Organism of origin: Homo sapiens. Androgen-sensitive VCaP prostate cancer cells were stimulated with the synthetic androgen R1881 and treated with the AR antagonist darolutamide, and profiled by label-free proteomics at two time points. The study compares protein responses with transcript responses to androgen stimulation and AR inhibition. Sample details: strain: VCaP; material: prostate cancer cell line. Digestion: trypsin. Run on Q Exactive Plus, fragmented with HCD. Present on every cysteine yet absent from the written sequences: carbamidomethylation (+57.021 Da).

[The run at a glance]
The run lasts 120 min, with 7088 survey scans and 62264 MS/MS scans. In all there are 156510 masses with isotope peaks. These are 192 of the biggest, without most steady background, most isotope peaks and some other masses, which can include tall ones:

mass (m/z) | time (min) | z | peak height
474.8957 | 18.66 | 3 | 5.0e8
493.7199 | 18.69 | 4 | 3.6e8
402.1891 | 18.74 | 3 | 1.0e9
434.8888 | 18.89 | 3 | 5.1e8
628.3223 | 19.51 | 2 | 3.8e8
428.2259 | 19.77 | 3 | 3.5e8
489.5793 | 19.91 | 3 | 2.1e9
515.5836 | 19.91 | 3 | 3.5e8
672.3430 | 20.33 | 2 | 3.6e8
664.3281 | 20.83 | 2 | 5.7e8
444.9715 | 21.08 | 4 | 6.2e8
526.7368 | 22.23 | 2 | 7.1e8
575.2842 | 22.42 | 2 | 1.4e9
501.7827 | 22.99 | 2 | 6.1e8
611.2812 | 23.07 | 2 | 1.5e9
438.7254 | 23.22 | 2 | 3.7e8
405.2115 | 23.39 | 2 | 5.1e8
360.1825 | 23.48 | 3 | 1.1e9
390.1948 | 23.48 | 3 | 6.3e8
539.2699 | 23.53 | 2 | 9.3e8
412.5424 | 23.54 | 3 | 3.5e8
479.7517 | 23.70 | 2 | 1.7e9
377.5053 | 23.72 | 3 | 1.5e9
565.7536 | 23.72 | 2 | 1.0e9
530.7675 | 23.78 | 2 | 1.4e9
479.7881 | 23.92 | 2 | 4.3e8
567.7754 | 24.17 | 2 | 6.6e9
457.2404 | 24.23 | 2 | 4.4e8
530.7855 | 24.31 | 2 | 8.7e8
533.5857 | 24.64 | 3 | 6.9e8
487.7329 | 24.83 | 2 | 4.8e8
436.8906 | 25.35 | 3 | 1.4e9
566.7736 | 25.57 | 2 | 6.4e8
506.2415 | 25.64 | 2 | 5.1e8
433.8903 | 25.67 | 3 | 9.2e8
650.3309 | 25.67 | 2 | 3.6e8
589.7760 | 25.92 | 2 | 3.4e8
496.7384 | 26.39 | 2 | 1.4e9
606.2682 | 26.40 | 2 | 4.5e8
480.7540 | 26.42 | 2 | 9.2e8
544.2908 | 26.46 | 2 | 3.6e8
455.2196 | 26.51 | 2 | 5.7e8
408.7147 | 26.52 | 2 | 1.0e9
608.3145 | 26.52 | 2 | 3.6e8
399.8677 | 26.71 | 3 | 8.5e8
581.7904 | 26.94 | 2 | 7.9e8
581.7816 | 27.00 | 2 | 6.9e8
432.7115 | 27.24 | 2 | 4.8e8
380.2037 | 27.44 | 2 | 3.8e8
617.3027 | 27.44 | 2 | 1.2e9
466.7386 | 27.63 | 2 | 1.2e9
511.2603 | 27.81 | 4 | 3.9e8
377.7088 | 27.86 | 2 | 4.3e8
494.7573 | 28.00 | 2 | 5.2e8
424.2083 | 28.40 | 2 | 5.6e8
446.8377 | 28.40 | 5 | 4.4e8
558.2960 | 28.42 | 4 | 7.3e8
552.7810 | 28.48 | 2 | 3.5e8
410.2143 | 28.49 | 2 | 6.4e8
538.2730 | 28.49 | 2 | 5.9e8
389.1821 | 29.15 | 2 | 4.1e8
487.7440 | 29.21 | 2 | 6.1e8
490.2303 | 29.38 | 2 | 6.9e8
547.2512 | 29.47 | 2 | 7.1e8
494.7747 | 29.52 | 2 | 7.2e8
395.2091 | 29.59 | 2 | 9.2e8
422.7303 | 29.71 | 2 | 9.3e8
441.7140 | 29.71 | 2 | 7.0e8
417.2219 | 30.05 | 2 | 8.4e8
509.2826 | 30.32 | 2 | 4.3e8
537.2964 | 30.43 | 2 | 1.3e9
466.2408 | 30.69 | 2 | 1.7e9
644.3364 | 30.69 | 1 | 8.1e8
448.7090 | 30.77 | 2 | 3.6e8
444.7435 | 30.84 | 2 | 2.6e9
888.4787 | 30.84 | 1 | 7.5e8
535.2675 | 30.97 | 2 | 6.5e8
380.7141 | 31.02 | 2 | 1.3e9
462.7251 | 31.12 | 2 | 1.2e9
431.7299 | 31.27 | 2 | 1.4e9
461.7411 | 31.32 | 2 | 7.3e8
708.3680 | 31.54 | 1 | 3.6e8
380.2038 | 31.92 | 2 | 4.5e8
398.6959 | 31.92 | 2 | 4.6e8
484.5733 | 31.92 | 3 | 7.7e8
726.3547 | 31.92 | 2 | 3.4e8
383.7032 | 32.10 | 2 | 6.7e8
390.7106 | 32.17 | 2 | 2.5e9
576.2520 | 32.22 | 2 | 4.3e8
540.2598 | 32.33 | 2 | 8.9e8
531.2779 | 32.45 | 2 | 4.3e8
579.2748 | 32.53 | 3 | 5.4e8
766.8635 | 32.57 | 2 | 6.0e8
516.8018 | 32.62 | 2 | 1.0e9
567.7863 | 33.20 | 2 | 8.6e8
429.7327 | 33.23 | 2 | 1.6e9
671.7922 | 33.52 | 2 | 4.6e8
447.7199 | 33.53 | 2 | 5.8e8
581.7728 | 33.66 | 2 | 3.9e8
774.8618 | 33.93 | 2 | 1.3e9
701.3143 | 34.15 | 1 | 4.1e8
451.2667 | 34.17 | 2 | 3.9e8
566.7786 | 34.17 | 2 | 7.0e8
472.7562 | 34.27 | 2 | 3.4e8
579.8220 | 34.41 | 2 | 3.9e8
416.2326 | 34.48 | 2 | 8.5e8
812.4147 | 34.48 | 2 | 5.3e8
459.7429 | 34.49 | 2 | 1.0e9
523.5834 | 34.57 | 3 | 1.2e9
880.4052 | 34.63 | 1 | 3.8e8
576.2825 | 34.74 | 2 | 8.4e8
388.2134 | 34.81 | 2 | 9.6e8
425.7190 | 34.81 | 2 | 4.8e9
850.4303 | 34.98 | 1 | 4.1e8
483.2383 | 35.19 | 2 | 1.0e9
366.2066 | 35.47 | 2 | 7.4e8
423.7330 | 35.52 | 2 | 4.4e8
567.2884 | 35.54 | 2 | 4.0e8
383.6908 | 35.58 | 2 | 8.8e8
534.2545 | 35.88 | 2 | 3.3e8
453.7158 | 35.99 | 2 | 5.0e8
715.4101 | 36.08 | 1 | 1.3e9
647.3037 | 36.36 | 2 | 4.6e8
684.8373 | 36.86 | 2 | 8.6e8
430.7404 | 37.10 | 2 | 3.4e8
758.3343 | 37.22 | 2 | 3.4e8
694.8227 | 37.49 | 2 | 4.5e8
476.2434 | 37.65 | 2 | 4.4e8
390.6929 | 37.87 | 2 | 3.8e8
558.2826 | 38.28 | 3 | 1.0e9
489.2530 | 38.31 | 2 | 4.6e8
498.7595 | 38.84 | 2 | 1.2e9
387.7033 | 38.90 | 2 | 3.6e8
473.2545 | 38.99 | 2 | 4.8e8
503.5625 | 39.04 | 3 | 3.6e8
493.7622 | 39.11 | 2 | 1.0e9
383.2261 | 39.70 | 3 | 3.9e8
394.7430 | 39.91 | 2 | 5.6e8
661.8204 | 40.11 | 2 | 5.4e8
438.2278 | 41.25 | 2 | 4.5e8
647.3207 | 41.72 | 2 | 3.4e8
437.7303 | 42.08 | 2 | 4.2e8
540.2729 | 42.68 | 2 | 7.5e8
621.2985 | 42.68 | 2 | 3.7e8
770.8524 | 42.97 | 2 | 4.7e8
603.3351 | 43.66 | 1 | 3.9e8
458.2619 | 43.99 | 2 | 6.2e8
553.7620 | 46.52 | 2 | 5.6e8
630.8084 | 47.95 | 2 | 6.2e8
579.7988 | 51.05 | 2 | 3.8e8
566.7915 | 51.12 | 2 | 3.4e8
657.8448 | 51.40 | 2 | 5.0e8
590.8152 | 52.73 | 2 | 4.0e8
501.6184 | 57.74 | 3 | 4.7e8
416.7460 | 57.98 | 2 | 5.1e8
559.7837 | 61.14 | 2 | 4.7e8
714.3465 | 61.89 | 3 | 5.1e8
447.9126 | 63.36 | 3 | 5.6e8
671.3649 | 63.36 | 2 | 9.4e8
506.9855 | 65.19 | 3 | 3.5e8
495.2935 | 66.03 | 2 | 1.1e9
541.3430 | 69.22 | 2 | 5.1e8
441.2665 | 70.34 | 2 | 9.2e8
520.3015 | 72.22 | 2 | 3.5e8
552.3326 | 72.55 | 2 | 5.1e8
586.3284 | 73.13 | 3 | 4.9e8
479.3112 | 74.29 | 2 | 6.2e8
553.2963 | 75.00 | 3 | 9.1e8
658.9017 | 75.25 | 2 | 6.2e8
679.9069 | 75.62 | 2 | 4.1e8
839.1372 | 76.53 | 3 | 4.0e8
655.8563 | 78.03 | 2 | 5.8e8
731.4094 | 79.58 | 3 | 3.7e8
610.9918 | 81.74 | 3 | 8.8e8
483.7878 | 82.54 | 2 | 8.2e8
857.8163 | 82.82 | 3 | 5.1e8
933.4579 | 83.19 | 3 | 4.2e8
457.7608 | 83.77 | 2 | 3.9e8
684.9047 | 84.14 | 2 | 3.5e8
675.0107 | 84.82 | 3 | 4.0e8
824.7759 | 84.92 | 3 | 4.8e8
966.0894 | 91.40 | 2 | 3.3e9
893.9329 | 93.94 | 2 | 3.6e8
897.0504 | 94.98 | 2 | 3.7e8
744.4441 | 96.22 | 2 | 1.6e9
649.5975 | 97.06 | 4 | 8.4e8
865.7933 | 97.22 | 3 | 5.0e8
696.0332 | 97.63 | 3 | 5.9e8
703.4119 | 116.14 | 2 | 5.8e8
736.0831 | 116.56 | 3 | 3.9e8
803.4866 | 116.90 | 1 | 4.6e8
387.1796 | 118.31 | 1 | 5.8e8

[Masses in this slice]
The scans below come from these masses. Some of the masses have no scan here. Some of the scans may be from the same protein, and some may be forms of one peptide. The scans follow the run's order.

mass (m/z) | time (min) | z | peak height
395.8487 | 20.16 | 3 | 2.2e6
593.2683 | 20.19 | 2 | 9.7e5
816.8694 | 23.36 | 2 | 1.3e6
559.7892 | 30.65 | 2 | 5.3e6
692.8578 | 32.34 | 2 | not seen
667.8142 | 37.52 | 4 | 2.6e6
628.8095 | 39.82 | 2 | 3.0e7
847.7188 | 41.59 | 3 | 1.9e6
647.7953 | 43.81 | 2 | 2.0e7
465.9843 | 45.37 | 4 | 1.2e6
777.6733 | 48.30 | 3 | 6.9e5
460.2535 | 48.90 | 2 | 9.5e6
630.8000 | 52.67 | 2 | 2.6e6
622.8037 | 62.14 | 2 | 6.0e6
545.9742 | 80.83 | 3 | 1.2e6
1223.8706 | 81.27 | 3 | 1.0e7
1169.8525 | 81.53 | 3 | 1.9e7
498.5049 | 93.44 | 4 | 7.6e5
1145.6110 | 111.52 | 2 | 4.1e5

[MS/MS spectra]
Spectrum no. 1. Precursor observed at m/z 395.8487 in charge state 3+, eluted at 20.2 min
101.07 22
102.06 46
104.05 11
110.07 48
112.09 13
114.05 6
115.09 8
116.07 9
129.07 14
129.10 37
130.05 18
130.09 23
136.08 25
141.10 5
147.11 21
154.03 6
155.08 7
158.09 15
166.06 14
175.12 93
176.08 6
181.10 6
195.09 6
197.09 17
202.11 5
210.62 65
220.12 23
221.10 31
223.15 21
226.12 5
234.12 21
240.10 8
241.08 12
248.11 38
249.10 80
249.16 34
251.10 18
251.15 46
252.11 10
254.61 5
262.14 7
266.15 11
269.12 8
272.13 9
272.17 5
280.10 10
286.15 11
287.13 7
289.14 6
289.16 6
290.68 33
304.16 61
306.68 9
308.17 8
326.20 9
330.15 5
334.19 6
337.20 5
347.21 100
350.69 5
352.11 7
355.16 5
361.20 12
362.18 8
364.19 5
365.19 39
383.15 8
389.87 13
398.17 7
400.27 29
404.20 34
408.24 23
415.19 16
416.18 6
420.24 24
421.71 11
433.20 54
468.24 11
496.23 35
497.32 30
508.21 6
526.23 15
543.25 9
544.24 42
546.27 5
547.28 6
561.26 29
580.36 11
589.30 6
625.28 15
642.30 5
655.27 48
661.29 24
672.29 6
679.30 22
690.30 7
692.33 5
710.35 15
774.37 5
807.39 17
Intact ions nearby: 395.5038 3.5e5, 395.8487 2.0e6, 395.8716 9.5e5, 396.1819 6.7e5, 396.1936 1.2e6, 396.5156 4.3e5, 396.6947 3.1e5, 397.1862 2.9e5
Shortlist:
  LHGGMEQEER 99%
What each peak is:
imm. Q: 101.07
imm. E: 102.06
imm. M: 104.05
imm. H: 110.07
imm. R-NH3: 112.09
y1-NH3: 158.09
y1: 175.12
a2: 223.15
b2: 251.15
internal HGG: 252.11
y4-H2O++: 272.13
y2-H2O: 286.15
y2-NH3: 287.13
y2: 304.16
b3: 308.17
a4: 337.20
b4: 365.19
internal HGGM: 383.15
y3-H2O: 415.19
y3-NH3: 416.18
y3: 433.20
a5: 468.24
b5: 496.23
y4-H2O: 543.25
y4-NH3: 544.24
y4: 561.26
b6: 625.28
y5-H2O: 672.29
y5: 690.30

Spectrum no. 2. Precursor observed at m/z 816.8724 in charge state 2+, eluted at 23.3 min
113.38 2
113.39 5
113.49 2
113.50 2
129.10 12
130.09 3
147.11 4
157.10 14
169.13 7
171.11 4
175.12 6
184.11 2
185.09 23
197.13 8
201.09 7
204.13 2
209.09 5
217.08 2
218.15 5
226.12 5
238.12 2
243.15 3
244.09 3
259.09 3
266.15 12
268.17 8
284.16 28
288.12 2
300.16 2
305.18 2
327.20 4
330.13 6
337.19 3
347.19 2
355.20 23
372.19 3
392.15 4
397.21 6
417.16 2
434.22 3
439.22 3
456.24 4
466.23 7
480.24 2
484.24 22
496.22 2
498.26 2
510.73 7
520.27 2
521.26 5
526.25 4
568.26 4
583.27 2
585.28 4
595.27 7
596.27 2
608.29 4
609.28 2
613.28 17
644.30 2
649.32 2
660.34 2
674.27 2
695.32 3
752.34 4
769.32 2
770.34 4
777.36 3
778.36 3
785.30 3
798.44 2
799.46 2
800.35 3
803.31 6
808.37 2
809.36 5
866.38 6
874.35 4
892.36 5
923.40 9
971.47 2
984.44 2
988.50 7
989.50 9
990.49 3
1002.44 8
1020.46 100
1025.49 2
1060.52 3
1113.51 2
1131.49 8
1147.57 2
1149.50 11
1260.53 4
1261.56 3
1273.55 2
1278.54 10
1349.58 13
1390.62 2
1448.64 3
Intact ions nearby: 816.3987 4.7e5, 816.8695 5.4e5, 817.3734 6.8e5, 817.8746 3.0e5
Shortlist:
  SPVAEEPGGGGSSSSEAK 99%
What each peak is:
y1-H2O: 129.10
y1-NH3: 130.09
y1: 147.11
a2: 157.10
internal PV-CO: 169.13
internal VA: 171.11
b2: 185.09
internal PV: 197.13
internal AE: 201.09
internal SE: 217.08
y2: 218.15
internal EE: 259.09
b3-H2O: 266.15
internal PVA: 268.17
b3: 284.16
internal SEA: 288.12
internal VAE: 300.16
a4: 327.20
internal AEE: 330.13
b4-H2O: 337.19
y3: 347.19
b4: 355.20
internal PVAE: 397.21
y4: 434.22
a5: 456.24
b5-H2O: 466.23
b5: 484.24
y12++: 510.73
y5: 521.26
internal PVAEE: 526.25
a6: 585.28
b6-H2O: 595.27
y6: 608.29
b6: 613.28
y7: 695.32
y8: 752.34
y9: 809.36
y10: 866.38
y11: 923.40
y12-H2O: 1002.44
y12: 1020.46
y13-H2O: 1131.49
y13: 1149.50
y14-H2O: 1260.53
y14: 1278.54
y15: 1349.58
y16: 1448.64

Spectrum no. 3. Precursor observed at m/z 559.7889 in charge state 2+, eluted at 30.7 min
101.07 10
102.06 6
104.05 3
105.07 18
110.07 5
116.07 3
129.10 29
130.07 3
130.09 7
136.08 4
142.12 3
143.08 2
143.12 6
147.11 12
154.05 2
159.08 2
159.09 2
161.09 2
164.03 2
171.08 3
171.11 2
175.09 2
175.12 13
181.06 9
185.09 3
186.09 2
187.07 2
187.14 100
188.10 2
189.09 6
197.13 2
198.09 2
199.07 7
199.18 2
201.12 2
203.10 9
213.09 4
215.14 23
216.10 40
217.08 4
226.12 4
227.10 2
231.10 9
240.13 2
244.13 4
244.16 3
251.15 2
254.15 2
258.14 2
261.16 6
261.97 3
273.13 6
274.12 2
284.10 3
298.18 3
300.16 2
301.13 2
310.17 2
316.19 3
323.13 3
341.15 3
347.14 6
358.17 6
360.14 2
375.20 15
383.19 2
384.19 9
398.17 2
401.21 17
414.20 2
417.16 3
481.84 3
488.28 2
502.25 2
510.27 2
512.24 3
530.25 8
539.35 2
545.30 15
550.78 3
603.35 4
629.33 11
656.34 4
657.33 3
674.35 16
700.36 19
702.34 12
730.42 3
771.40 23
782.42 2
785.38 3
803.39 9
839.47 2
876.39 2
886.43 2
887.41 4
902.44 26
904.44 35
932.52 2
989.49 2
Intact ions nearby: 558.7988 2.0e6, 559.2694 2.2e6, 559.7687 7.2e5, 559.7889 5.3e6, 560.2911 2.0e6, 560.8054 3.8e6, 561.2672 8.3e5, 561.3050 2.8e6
Shortlist:
  TLTEEGINNK 99%
What each peak is:
imm. E: 102.06
y1-H2O: 129.10
y1-NH3: 130.09
y1: 147.11
a2: 187.14
b2-H2O: 197.13
b2: 215.14
y2-NH3: 244.13
y2: 261.16
b3-H2O: 298.18
internal EGI: 300.16
b3: 316.19
y3-NH3: 358.17
internal TEE: 360.14
y3: 375.20
internal EGIN: 414.20
internal TEEG: 417.16
y4: 488.28
y5: 545.30
p-H2O++: 550.78
y6-H2O: 656.34
y6: 674.35
y7-H2O: 785.38
y7: 803.39
y8-H2O: 886.43
y8-NH3: 887.41
y8: 904.44

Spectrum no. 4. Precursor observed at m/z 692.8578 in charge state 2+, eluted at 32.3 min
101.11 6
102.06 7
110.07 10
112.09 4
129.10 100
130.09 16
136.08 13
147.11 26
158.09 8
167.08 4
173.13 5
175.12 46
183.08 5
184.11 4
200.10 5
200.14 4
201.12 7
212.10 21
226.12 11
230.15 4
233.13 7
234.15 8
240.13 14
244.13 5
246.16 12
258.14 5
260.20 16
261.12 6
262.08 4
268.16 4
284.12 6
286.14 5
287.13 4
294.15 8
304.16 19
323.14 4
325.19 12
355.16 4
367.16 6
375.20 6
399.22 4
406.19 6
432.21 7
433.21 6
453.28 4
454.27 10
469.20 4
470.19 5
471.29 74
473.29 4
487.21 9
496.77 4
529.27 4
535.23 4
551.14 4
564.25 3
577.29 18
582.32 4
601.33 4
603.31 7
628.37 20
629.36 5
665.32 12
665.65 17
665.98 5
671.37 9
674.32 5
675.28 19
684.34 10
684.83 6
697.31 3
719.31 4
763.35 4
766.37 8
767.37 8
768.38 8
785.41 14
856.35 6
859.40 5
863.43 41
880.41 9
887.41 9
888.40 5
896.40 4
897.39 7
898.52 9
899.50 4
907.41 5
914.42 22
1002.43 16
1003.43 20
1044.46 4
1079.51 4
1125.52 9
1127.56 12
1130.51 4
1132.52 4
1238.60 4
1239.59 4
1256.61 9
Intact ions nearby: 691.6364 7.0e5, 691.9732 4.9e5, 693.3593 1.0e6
Shortlist:
  KENDLNAEPNLK 99%
What each peak is:
a1: 101.11
imm. E: 102.06
y1-H2O: 129.10
y1-NH3: 130.09
y1: 147.11
a2: 230.15
b2-H2O: 240.13
b2: 258.14
y2: 260.20
internal PNL: 325.19
b3-NH3: 355.16
y4-H2O: 453.28
y4-NH3: 454.27
b4-H2O: 469.20
b4-NH3: 470.19
y4: 471.29
b4: 487.21
y5-H2O: 582.32
y6: 671.37
p-NH3++: 684.34
b6-NH3: 697.31
b7-H2O: 767.37
y7-NH3: 768.38
y7: 785.41
b8-NH3: 897.39
b8: 914.42
b10: 1125.52
y10: 1127.56
b11: 1238.60
y11-NH3: 1239.59
y11: 1256.61

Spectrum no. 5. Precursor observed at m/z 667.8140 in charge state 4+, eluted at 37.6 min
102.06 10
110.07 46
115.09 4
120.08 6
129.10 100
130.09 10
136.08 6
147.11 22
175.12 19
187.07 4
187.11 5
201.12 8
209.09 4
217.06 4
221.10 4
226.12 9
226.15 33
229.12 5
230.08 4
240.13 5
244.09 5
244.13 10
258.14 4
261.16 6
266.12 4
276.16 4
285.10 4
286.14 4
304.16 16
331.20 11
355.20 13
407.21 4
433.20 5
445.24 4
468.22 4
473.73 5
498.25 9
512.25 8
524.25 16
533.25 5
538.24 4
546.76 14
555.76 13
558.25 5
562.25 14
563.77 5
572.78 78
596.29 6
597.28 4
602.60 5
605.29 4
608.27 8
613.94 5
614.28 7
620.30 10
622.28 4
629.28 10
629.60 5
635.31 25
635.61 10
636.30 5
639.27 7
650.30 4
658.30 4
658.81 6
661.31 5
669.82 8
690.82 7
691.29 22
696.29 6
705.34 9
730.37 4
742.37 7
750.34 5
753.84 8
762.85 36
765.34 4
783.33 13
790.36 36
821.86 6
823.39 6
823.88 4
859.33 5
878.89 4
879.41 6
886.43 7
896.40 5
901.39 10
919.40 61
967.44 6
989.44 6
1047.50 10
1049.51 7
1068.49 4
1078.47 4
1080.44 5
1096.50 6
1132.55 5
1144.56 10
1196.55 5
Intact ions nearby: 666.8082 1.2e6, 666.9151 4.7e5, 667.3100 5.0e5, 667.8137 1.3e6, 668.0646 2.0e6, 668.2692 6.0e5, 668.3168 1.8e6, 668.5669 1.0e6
Shortlist:
  KDNAEAISGHSVEADPKEVEEEER 99%
What each peak is:
imm. E: 102.06
imm. H: 110.07
y1: 175.12
internal AD: 187.07
internal SV: 187.11
internal IS: 201.12
b2-H2O: 226.12
internal PK: 226.15
internal VE: 229.12
internal DN: 230.08
internal KE-H2O: 240.13
b2: 244.13
internal KE: 258.14
y2: 304.16
internal PKE: 355.20
y3: 433.20
b10++: 512.25
y8++: 524.25
b11-H2O++: 546.76
b11++: 555.76
b5: 558.25
y4: 562.25
y9-H2O++: 563.77
y9++: 572.78
b12-H2O++: 596.29
b12++: 605.29
b6: 629.28
b13-NH3++: 661.31
b13++: 669.82
y5: 691.29
b14++: 705.34
b7: 742.37
b15-H2O++: 753.84
b15++: 762.85
y6: 790.36
y14++: 823.39
b9: 886.43
y7-H2O: 901.39
y7: 919.40
y8: 1047.50

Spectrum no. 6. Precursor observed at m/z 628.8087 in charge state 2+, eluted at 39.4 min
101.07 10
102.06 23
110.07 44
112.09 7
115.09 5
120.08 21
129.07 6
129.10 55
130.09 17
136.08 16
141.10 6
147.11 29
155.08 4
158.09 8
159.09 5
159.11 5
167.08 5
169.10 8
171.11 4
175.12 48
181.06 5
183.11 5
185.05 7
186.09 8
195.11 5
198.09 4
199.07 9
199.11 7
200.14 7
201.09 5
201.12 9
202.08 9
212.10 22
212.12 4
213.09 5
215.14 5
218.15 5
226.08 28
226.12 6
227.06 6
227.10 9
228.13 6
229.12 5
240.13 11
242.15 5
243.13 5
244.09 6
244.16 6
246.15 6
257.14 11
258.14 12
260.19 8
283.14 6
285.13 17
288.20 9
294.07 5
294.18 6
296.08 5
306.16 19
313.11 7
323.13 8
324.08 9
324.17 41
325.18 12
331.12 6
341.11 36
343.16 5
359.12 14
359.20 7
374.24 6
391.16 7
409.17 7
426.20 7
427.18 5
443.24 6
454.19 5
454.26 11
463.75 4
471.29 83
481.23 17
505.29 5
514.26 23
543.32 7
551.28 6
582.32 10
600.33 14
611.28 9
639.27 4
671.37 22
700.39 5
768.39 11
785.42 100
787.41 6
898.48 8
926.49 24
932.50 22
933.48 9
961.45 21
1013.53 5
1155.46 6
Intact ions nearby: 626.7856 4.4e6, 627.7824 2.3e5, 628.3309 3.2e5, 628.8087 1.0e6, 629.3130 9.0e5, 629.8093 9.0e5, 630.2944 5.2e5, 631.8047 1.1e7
Compared with scan 4, this peptide measures about 128.10 Da lighter. Shared peaks include scan 4's y1, y2, y4, y6 and y7. Moved by the same mass: that scan's b4 to 359.12 (b3 here).
Shortlist:
  ENDLNAEPNLK 99%
What each peak is:
a1: 102.06
y1-H2O: 129.10
y1-NH3: 130.09
y1: 147.11
b2-H2O: 226.08
b2-NH3: 227.06
b2: 244.09
y2: 260.19
internal PNL: 325.18
a3: 331.12
b3-H2O: 341.11
internal NDL: 343.16
b3: 359.12
y3: 374.24
b4-H2O: 454.19
y4-NH3: 454.26
y4: 471.29
y5-H2O: 582.32
y5: 600.33
b6-H2O: 639.27
y6: 671.37
y7-NH3: 768.39
y7: 785.42
y8: 898.48
y9: 1013.53

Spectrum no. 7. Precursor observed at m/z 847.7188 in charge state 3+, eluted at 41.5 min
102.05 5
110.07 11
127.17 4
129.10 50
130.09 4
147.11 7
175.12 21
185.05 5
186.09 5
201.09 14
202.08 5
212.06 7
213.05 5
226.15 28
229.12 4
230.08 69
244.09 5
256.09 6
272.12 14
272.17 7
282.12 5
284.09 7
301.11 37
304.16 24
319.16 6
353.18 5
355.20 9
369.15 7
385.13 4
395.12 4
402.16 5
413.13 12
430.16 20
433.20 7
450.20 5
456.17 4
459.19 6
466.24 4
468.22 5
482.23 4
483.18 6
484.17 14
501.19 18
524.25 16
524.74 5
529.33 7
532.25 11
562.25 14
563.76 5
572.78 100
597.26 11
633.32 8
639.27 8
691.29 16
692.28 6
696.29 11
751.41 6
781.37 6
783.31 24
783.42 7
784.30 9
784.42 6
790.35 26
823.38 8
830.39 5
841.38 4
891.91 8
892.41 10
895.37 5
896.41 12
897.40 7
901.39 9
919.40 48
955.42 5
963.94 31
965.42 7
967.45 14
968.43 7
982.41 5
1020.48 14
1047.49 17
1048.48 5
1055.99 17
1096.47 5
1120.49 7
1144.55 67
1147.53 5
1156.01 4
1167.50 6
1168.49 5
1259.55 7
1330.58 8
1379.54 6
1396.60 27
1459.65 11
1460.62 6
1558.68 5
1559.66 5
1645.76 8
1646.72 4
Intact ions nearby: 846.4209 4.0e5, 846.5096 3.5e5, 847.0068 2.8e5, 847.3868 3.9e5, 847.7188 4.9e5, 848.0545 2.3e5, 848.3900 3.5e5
Shortlist:
  DNAEAISGHSVEADPKEVEEEER via the M+1 peak 99%
What each peak is:
imm. E: 102.05
imm. H: 110.07
y1: 175.12
internal NA: 186.09
internal AE: 201.09
a2: 202.08
b2-H2O: 212.06
b2-NH3: 213.05
internal PK: 226.15
internal VE: 229.12
b2: 230.08
internal AEA: 272.12
b3-NH3: 284.09
b3: 301.11
y2: 304.16
internal PKE: 355.20
a4: 402.16
b4-NH3: 413.13
b4: 430.16
y3: 433.20
b5-H2O: 483.18
b5-NH3: 484.17
b5: 501.19
y8++: 524.25
y4: 562.25
y9++: 572.78
y5: 691.29
y6: 790.35
y14++: 823.38
p-H2O+++: 841.38
y15++: 891.91
y15++ 13C: 892.41
y7-H2O: 901.39
y7: 919.40
y17-NH3++: 955.42
y17++: 963.94
b10: 982.41
y18++: 1020.48
y8: 1047.49
y19++: 1055.99
y9: 1144.55
y21-NH3++: 1147.53
b14: 1396.60
y12: 1459.65
y14: 1645.76

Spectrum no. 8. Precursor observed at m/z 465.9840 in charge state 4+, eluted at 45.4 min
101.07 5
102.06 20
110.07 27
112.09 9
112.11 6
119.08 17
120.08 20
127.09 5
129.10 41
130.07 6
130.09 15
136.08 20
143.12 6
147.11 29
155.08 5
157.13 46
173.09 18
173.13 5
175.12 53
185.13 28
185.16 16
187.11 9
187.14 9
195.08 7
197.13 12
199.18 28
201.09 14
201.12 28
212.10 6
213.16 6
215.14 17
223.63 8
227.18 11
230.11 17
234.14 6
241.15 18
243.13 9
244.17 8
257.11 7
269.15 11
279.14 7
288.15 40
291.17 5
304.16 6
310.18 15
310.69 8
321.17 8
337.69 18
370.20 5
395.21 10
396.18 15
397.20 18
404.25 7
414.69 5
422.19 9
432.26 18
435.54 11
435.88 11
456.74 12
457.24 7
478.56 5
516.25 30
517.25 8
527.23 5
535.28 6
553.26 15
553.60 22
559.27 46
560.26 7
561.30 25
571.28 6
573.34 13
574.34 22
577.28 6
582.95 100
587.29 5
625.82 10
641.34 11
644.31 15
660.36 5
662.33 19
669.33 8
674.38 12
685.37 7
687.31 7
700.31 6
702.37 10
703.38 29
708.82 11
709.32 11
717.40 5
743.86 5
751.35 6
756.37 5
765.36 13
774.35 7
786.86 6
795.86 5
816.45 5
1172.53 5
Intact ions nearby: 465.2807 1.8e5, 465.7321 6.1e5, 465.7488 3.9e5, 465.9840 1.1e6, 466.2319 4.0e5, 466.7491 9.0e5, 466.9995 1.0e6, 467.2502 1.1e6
Shortlist:
  IAELEDRLESEERDR via the M+1 peak 99%
What each peak is:
imm. E: 102.06
imm. R-NH3: 112.09
a2: 157.13
y1: 175.12
b2: 185.13
y3++: 223.63
y4-H2O++: 279.14
y4++: 288.15
y6++: 396.18
y9+++: 397.20
y10+++: 435.54
y10+++ 13C: 435.88
y11+++: 478.56
y12+++: 516.25
y8++: 517.25
b9++: 535.28
y13+++: 559.27
y14+++: 582.95
y10-NH3++: 644.31
y5-NH3: 687.31
y11-NH3++: 708.82
y11-NH3++ 13C: 709.32
y12-NH3++: 765.36

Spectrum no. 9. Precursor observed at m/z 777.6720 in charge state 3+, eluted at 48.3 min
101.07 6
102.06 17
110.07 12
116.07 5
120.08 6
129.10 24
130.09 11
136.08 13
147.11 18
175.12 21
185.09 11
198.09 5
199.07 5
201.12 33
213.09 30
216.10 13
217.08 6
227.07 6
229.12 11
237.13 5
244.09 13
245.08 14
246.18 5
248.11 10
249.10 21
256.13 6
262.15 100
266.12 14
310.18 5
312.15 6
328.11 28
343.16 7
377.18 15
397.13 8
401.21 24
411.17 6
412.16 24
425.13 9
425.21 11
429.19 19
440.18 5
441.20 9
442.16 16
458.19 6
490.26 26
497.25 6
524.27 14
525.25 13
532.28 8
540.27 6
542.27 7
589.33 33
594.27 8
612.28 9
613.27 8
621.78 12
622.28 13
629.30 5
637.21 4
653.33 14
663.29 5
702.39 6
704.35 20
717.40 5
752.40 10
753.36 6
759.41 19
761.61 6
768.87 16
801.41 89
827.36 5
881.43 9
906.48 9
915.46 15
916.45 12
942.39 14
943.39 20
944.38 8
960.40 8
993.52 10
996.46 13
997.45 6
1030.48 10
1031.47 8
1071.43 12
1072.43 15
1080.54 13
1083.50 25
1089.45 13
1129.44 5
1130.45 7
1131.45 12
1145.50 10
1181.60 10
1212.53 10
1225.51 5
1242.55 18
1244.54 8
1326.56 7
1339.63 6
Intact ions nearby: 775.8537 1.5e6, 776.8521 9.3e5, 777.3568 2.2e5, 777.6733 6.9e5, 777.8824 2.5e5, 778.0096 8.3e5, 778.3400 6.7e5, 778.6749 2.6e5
Shortlist:
  QHYLSSEDEPDDNPDVLDSR 99%
What each peak is:
a1: 101.07
imm. E: 102.06
imm. H: 110.07
imm. Y: 136.08
y1: 175.12
internal PD-CO: 185.09
internal SE-H2O: 199.07
internal LS: 201.12
internal PD: 213.09
internal SE: 217.08
internal ED-H2O: 227.07
internal LD: 229.12
internal ED: 245.08
b2-H2O: 248.11
b2-NH3: 249.10
y2: 262.15
b2: 266.12
internal PDV: 312.15
internal PDD: 328.11
y3: 377.18
y7++: 401.21
b3-H2O: 411.17
b3-NH3: 412.16
b3: 429.19
internal PDDN: 442.16
y4: 490.26
b4-NH3: 525.25
internal PDVLD: 540.27
b4: 542.27
y5: 589.33
b5-NH3: 612.28
y11-NH3++: 613.27
y11++: 621.78
y11++ 13C: 622.28
b5: 629.30
y6: 704.35
y7: 801.41
b7-H2O: 827.36
y8: 915.46
b8-H2O: 942.39
b8-NH3: 943.39
b8: 960.40
y9: 1030.48
b9-H2O: 1071.43
b9-NH3: 1072.43
b9: 1089.45
y10: 1145.50
y11: 1242.55
Likely also present: QSSATSSFGGLGGGSVR, 2+, precursor 777.88. Ions: b2 216.10, y6 532.28, y8 702.39, y9 759.41, y10 906.48, y11 993.52, y12 1080.54, y13 1181.60

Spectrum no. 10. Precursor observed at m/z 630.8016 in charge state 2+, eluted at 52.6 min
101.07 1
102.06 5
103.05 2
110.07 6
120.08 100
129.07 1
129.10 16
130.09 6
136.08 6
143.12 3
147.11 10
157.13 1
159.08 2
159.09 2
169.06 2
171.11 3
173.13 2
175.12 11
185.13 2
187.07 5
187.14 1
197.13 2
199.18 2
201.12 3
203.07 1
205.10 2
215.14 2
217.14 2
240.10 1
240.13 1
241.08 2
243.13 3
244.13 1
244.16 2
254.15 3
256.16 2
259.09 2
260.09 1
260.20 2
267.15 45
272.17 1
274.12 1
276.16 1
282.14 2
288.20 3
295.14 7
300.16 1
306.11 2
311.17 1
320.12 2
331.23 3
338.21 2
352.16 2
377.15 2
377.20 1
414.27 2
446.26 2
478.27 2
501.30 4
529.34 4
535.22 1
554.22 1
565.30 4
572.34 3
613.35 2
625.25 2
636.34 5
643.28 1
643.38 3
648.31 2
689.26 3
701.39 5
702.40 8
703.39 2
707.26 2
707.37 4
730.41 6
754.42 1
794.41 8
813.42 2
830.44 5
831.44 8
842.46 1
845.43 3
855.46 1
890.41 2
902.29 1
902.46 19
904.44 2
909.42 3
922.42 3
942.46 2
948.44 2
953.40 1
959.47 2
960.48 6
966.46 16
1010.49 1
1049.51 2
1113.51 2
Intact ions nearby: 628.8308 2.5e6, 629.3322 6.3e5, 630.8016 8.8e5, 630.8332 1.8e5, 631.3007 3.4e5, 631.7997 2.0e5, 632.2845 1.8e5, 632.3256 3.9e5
Shortlist:
  FFGDSAASM(ox)AIK 99%
What each peak is:
imm. F: 120.08
y1-H2O: 129.10
y1-NH3: 130.09
y1: 147.11
internal AI-CO: 157.13
internal SA: 159.08
internal AI: 185.13
internal DS: 203.07
internal FG: 205.10
internal GDS: 260.09
y2: 260.20
a2: 267.15
b2: 295.14
internal ASM(ox): 306.11
internal FGD: 320.12
y3: 331.23
b3: 352.16
internal AASM(ox): 377.15
y4-CH4SO: 414.27
y4: 478.27
y5-CH4SO: 501.30
b5: 554.22
y5: 565.30
y6-CH4SO: 572.34
b6: 625.25
y6: 636.34
y7-CH4SO: 643.38
y7: 707.37
y8-CH4SO: 730.41
y8: 794.41
y9-CH4SO: 845.43
y10-CH4SO: 902.46
y9: 909.42
y10-H2O: 948.44
y10: 966.46
y11: 1113.51
Likely also present: EGLEEGDQILR, 2+, precursor 629.82. Ions: y1 175.12, b2 187.07, y2 288.20, b3 300.16, y4 529.34, y6 701.39, y7 830.44, y8 959.47

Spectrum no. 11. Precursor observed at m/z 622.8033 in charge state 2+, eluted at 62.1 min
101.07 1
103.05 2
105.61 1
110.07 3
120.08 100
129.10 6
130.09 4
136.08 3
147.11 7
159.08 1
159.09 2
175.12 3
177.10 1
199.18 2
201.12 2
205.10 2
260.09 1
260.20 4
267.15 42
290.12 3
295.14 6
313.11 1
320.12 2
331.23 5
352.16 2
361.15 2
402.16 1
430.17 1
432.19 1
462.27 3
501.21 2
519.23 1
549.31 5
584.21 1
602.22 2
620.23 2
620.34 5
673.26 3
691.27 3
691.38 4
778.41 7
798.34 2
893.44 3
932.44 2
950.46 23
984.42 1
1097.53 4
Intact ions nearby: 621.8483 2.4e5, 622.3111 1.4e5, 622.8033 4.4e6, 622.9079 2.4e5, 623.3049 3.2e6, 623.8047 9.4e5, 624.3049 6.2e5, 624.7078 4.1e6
Against scan 10, the neutral mass is about 16.00 Da lighter. Recurring here: scan 10's b2, b3, y1, y2 and y3. Moved by the same mass: that scan's y4 to 462.27, y5 to 549.31, y6 to 620.34, y7 to 691.38, y8 to 778.41.
Shortlist:
  FFGDSAASMAIK 99%
What each peak is:
imm. F: 120.08
y1-H2O: 129.10
y1-NH3: 130.09
y1: 147.11
internal SA: 159.08
internal FG-CO: 177.10
internal FG: 205.10
internal GDS: 260.09
y2: 260.20
a2: 267.15
internal ASM: 290.12
b2: 295.14
internal FGD: 320.12
y3: 331.23
b3: 352.16
internal AASM: 361.15
y4: 462.27
y5: 549.31
y6: 620.34
y7: 691.38
y8: 778.41
y9: 893.44
y10-H2O: 932.44
y10: 950.46
y11: 1097.53

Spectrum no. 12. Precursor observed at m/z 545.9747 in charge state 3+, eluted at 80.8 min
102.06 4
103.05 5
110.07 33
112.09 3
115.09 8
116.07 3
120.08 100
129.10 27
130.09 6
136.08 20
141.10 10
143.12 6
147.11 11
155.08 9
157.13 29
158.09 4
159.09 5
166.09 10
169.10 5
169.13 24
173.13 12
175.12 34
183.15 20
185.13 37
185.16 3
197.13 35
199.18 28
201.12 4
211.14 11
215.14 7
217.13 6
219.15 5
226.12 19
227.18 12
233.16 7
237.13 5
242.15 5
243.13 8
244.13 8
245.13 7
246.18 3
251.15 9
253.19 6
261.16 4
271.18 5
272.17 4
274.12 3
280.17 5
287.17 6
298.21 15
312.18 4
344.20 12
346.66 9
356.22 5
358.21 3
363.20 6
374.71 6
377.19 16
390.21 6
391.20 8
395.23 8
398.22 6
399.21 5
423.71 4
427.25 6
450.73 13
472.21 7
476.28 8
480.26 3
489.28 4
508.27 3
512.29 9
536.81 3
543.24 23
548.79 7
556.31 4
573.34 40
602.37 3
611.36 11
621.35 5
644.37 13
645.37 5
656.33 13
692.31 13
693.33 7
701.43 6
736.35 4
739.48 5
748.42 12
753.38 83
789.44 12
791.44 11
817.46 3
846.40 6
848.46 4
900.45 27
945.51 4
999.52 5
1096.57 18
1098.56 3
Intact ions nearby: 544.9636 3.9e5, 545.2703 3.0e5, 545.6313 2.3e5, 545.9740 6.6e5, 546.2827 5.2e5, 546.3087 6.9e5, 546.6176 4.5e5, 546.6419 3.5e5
Shortlist:
  LALLEPVFPIACHR 99%
What each peak is:
imm. E: 102.06
imm. H: 110.07
imm. R-NH3: 112.09
imm. F: 120.08
a2: 157.13
y1-NH3: 158.09
internal PV-CO: 169.13
y1: 175.12
internal PI-CO: 183.15
b2: 185.13
internal PV: 197.13
internal LL-CO: 199.18
internal PI: 211.14
internal LE-CO: 215.14
internal FP-CO: 217.13
internal LL: 227.18
internal LE: 243.13
internal FP: 245.13
b3: 298.21
y2: 312.18
internal PVF: 344.20
internal LLE: 356.22
internal FPI: 358.21
y6++: 377.19
internal ALLE: 427.25
y7++: 450.73
y3: 472.21
y4: 543.24
y9++: 548.79
y5: 656.33
y6-NH3: 736.35
y6: 753.38
y7: 900.45
y8: 999.52
y9: 1096.57

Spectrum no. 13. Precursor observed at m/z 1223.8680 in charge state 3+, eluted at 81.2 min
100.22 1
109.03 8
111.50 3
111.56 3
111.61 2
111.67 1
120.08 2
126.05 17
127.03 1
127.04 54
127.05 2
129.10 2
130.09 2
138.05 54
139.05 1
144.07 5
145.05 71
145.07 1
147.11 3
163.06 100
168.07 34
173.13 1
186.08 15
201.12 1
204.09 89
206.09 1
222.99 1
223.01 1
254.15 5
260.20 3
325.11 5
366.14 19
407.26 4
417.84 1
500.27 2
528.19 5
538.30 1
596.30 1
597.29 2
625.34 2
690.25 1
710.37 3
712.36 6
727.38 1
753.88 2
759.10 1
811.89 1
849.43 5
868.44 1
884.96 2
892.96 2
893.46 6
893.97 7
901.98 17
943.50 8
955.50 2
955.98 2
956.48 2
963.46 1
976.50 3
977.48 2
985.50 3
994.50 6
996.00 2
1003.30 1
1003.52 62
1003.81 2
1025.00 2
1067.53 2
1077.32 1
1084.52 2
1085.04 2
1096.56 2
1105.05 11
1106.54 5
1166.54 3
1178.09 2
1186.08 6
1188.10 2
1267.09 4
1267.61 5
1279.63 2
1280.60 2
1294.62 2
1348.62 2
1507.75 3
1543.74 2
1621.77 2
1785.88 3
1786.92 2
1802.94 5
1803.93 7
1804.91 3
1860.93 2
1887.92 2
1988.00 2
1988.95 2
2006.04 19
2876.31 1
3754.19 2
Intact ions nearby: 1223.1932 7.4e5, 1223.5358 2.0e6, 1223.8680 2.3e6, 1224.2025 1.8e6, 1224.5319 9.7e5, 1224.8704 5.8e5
Shortlist:
  LSALDNLLN(HexNAc2Hex9)HSSMFLK via the M+2 peak 90%
What each peak is:
imm. F: 120.08
y1-H2O: 129.10
y1-NH3: 130.09
ox HexNAc fragment: 138.05
ox HexNAc fragment: 144.07
y1: 147.11
ox HexNAc-2H2O: 168.07
a2: 173.13
ox HexNAc-H2O: 186.08
b2: 201.12
ox HexNAc: 204.09
b3-H2O: 254.15
y2: 260.20
ox HexHexNAc: 366.14
y3: 407.26
b5: 500.27
ox Hex2HexNAc: 528.19
y4: 538.30
b6-H2O: 596.30
b6-NH3: 597.29
y5: 625.34
b7-NH3: 710.37
y6: 712.36
b7: 727.38
y7: 849.43
Y0++: 901.98
y8: 963.46
Y1++: 1003.52
Y2++: 1105.05
Y3++: 1186.08
Y4++: 1267.09
b14: 1543.74
Y0: 1802.94
Y0 13C: 1803.93
Y1: 2006.04

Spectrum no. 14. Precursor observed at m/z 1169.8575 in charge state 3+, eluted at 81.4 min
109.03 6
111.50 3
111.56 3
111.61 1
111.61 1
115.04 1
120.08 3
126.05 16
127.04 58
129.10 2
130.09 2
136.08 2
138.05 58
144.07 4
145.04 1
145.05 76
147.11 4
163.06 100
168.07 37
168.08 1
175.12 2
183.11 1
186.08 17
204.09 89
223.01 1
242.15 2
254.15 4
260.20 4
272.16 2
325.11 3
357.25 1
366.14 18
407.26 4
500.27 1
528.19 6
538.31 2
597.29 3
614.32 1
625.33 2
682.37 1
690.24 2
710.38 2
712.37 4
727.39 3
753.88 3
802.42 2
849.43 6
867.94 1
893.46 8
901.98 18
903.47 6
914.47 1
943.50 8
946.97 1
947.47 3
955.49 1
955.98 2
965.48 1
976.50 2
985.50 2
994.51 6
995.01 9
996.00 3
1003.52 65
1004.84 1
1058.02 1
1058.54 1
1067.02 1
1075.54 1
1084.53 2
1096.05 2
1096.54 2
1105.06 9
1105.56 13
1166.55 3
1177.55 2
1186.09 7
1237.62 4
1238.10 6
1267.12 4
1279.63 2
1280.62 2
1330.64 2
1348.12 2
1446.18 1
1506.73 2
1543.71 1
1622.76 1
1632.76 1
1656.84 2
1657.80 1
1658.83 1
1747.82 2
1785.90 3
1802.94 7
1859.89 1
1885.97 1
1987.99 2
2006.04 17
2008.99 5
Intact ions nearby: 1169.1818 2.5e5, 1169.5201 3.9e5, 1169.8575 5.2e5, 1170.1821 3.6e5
Shortlist:
  LSALDNLLNHSSMFLK plus an N-glycan near 1705 Da; its composition is open 90%
What each peak is:
imm. F: 120.08
y1-H2O: 129.10
y1-NH3: 130.09
ox HexNAc fragment: 138.05
ox HexNAc fragment: 144.07
y1: 147.11
ox HexNAc-2H2O: 168.07
b2-H2O: 183.11
ox HexNAc-H2O: 186.08
ox HexNAc: 204.09
b3-H2O: 254.15
y2: 260.20
b3: 272.16
ox HexHexNAc: 366.14
y3: 407.26
b5: 500.27
ox Hex2HexNAc: 528.19
y4: 538.31
b6-NH3: 597.29
b6: 614.32
y5: 625.33
b7-NH3: 710.38
y6: 712.37
b7: 727.39
y7: 849.43
Y0++: 901.98
Y1++: 1003.52
y9-H2O: 1058.54
Y2++: 1105.06
Y2++ 13C: 1105.56
Y3++: 1186.09
Y4++: 1267.12
Y5++: 1348.12
b15: 1656.84
Y0: 1802.94
Y1: 2006.04

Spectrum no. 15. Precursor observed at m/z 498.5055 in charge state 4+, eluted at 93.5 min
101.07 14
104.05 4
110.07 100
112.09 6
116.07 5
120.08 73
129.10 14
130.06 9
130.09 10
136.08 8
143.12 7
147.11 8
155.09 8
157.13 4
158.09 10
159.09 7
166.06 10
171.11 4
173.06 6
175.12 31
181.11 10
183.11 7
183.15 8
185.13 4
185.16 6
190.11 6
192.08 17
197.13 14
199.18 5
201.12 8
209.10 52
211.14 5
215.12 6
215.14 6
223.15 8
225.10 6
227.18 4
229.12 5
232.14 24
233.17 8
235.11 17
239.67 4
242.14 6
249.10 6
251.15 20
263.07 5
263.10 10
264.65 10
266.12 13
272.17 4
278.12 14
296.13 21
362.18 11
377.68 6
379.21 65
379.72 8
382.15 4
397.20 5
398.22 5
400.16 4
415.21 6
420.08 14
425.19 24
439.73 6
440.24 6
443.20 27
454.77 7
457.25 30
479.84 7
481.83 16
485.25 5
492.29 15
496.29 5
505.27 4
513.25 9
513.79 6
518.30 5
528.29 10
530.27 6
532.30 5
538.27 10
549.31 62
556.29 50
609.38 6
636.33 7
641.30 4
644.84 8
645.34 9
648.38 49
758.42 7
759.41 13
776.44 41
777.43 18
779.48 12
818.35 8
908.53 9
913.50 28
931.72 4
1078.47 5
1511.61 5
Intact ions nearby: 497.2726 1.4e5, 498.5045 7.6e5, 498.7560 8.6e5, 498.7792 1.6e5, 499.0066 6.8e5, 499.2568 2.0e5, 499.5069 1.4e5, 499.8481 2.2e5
Shortlist:
  AHSFLM(ox)DFIHQVGLFGR 99%
What each peak is:
imm. Q: 101.07
imm. M: 104.05
imm. H: 110.07
imm. R-NH3: 112.09
imm. F: 120.08
internal GL-CO: 143.12
y1-NH3: 158.09
internal GL: 171.11
y1: 175.12
a2: 181.11
y3++: 190.11
b2: 209.10
y2-NH3: 215.12
internal IH-CO: 223.15
internal HS: 225.10
y2: 232.14
internal SF: 235.11
internal IH: 251.15
internal M(ox)D: 263.07
internal DF: 263.10
internal HQ: 266.12
b3-H2O: 278.12
b3: 296.13
y3-NH3: 362.18
y3: 379.21
internal FIH: 398.22
a4: 415.21
b4-H2O: 425.19
b4: 443.20
y8++: 457.25
internal HSFL: 485.25
y4: 492.29
y9-NH3++: 505.27
internal DFIH: 513.25
y9++: 513.79
a5: 528.29
b14+++: 538.27
y5: 549.31
b5: 556.29
y11-NH3++: 636.33
y11++: 644.84
y11++ 13C: 645.34
y6: 648.38
y7-NH3: 759.41
y7: 776.44
b7: 818.35
y8: 913.50

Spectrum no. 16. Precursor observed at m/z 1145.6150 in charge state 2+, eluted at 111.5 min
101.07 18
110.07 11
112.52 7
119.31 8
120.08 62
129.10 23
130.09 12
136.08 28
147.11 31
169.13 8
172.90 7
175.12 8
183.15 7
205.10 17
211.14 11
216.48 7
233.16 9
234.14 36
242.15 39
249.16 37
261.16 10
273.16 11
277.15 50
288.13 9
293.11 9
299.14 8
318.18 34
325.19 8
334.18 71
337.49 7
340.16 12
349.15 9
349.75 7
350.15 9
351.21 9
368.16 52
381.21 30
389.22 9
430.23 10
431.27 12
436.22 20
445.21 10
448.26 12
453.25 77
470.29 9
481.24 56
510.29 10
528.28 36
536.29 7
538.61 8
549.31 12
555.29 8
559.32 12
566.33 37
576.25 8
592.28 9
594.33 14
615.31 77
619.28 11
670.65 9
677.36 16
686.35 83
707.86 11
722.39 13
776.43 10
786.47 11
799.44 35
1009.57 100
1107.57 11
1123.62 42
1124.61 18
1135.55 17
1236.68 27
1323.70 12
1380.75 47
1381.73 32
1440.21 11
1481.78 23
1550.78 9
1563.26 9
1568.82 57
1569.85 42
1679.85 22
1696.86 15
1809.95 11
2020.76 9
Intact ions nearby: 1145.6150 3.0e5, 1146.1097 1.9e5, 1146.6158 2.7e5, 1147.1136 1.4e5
Shortlist:
  LYGFLQSTGSLNPLLASFFSK 99%
What each peak is:
imm. Q: 101.07
imm. F: 120.08
y1-H2O: 129.10
y1-NH3: 130.09
imm. Y: 136.08
y1: 147.11
internal PL-CO: 183.15
internal GF: 205.10
internal PL: 211.14
y2: 234.14
internal LQ: 242.15
a2: 249.16
b2: 277.15
internal GFL: 318.18
internal LNP: 325.19
b3: 334.18
internal YGF: 368.16
y3: 381.21
internal FLQ: 389.22
internal LQST: 430.23
a4: 453.25
b4: 481.24
y4: 528.28
a5: 566.33
b5: 594.33
y5: 615.31
y6: 686.35
b6: 722.39
y7: 799.44
y9: 1009.57
y10: 1123.62
y13: 1380.75
y14: 1481.78
y15: 1568.82
y16-NH3: 1679.85
y17: 1809.95

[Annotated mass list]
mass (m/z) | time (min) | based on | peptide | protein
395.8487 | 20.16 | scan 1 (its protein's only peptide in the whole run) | LHGGMEQEER | DDX31 (rests on one peptide)
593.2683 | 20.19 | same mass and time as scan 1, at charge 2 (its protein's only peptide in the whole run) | LHGGMEQEER | DDX31 (rests on one peptide)
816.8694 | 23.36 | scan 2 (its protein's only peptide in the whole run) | SPVAEEPGGGGSSSSEAK | SH3BP5L (rests on one peptide)
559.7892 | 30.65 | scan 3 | TLTEEGINNK | CGNL1
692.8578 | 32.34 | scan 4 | KENDLNAEPNLK | BOD1L1
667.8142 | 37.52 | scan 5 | KDNAEAISGHSVEADPKEVEEEER | BOD1L1
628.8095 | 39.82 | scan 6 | ENDLNAEPNLK | BOD1L1
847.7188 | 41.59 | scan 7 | DNAEAISGHSVEADPKEVEEEER via the M+1 peak | BOD1L1
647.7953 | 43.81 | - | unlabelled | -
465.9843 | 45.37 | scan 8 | IAELEDRLESEERDR via the M+1 peak | CGNL1
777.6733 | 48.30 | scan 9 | QHYLSSEDEPDDNPDVLDSR | BOD1L1
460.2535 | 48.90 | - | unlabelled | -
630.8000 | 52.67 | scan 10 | FFGDSAASM(ox)AIK | HYOU1
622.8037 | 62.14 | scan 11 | FFGDSAASMAIK | HYOU1
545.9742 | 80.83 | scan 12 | LALLEPVFPIACHR | MPHOSPH8
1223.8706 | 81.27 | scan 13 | LSALDNLLN(HexNAc2Hex9)HSSMFLK via the M+2 peak | HYOU1
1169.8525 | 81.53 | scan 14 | LSALDNLLNHSSMFLK, glycosylated (about 1705 Da of glycan, composition uncertain) | HYOU1
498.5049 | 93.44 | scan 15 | AHSFLM(ox)DFIHQVGLFGR | NUP133
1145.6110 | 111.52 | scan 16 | LYGFLQSTGSLNPLLASFFSK | PPP6R1

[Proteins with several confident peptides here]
- Scans 3 and 8: 2 peptides of Cingulin-like protein 1 (CGNL1, Q0VF96). These scans cover residues 177-186 and 1155-1169 of its 1302 residues.
- Scans 4, 5, 6, 7 and 9: 5 peptides of Biorientation of chromosomes in cell division protein 1-like 1 (BOD1L1, Q8NFC6). These scans cover residues 1412-1423, 2743-2766 and 2775-2794 of its 3051 residues.
- Scans 10, 11, 13 and 14: 2 peptides of Hypoxia up-regulated protein 1 (HYOU1, Q9Y4L1). These scans cover residues 80-91 and 822-837 of its 999 residues.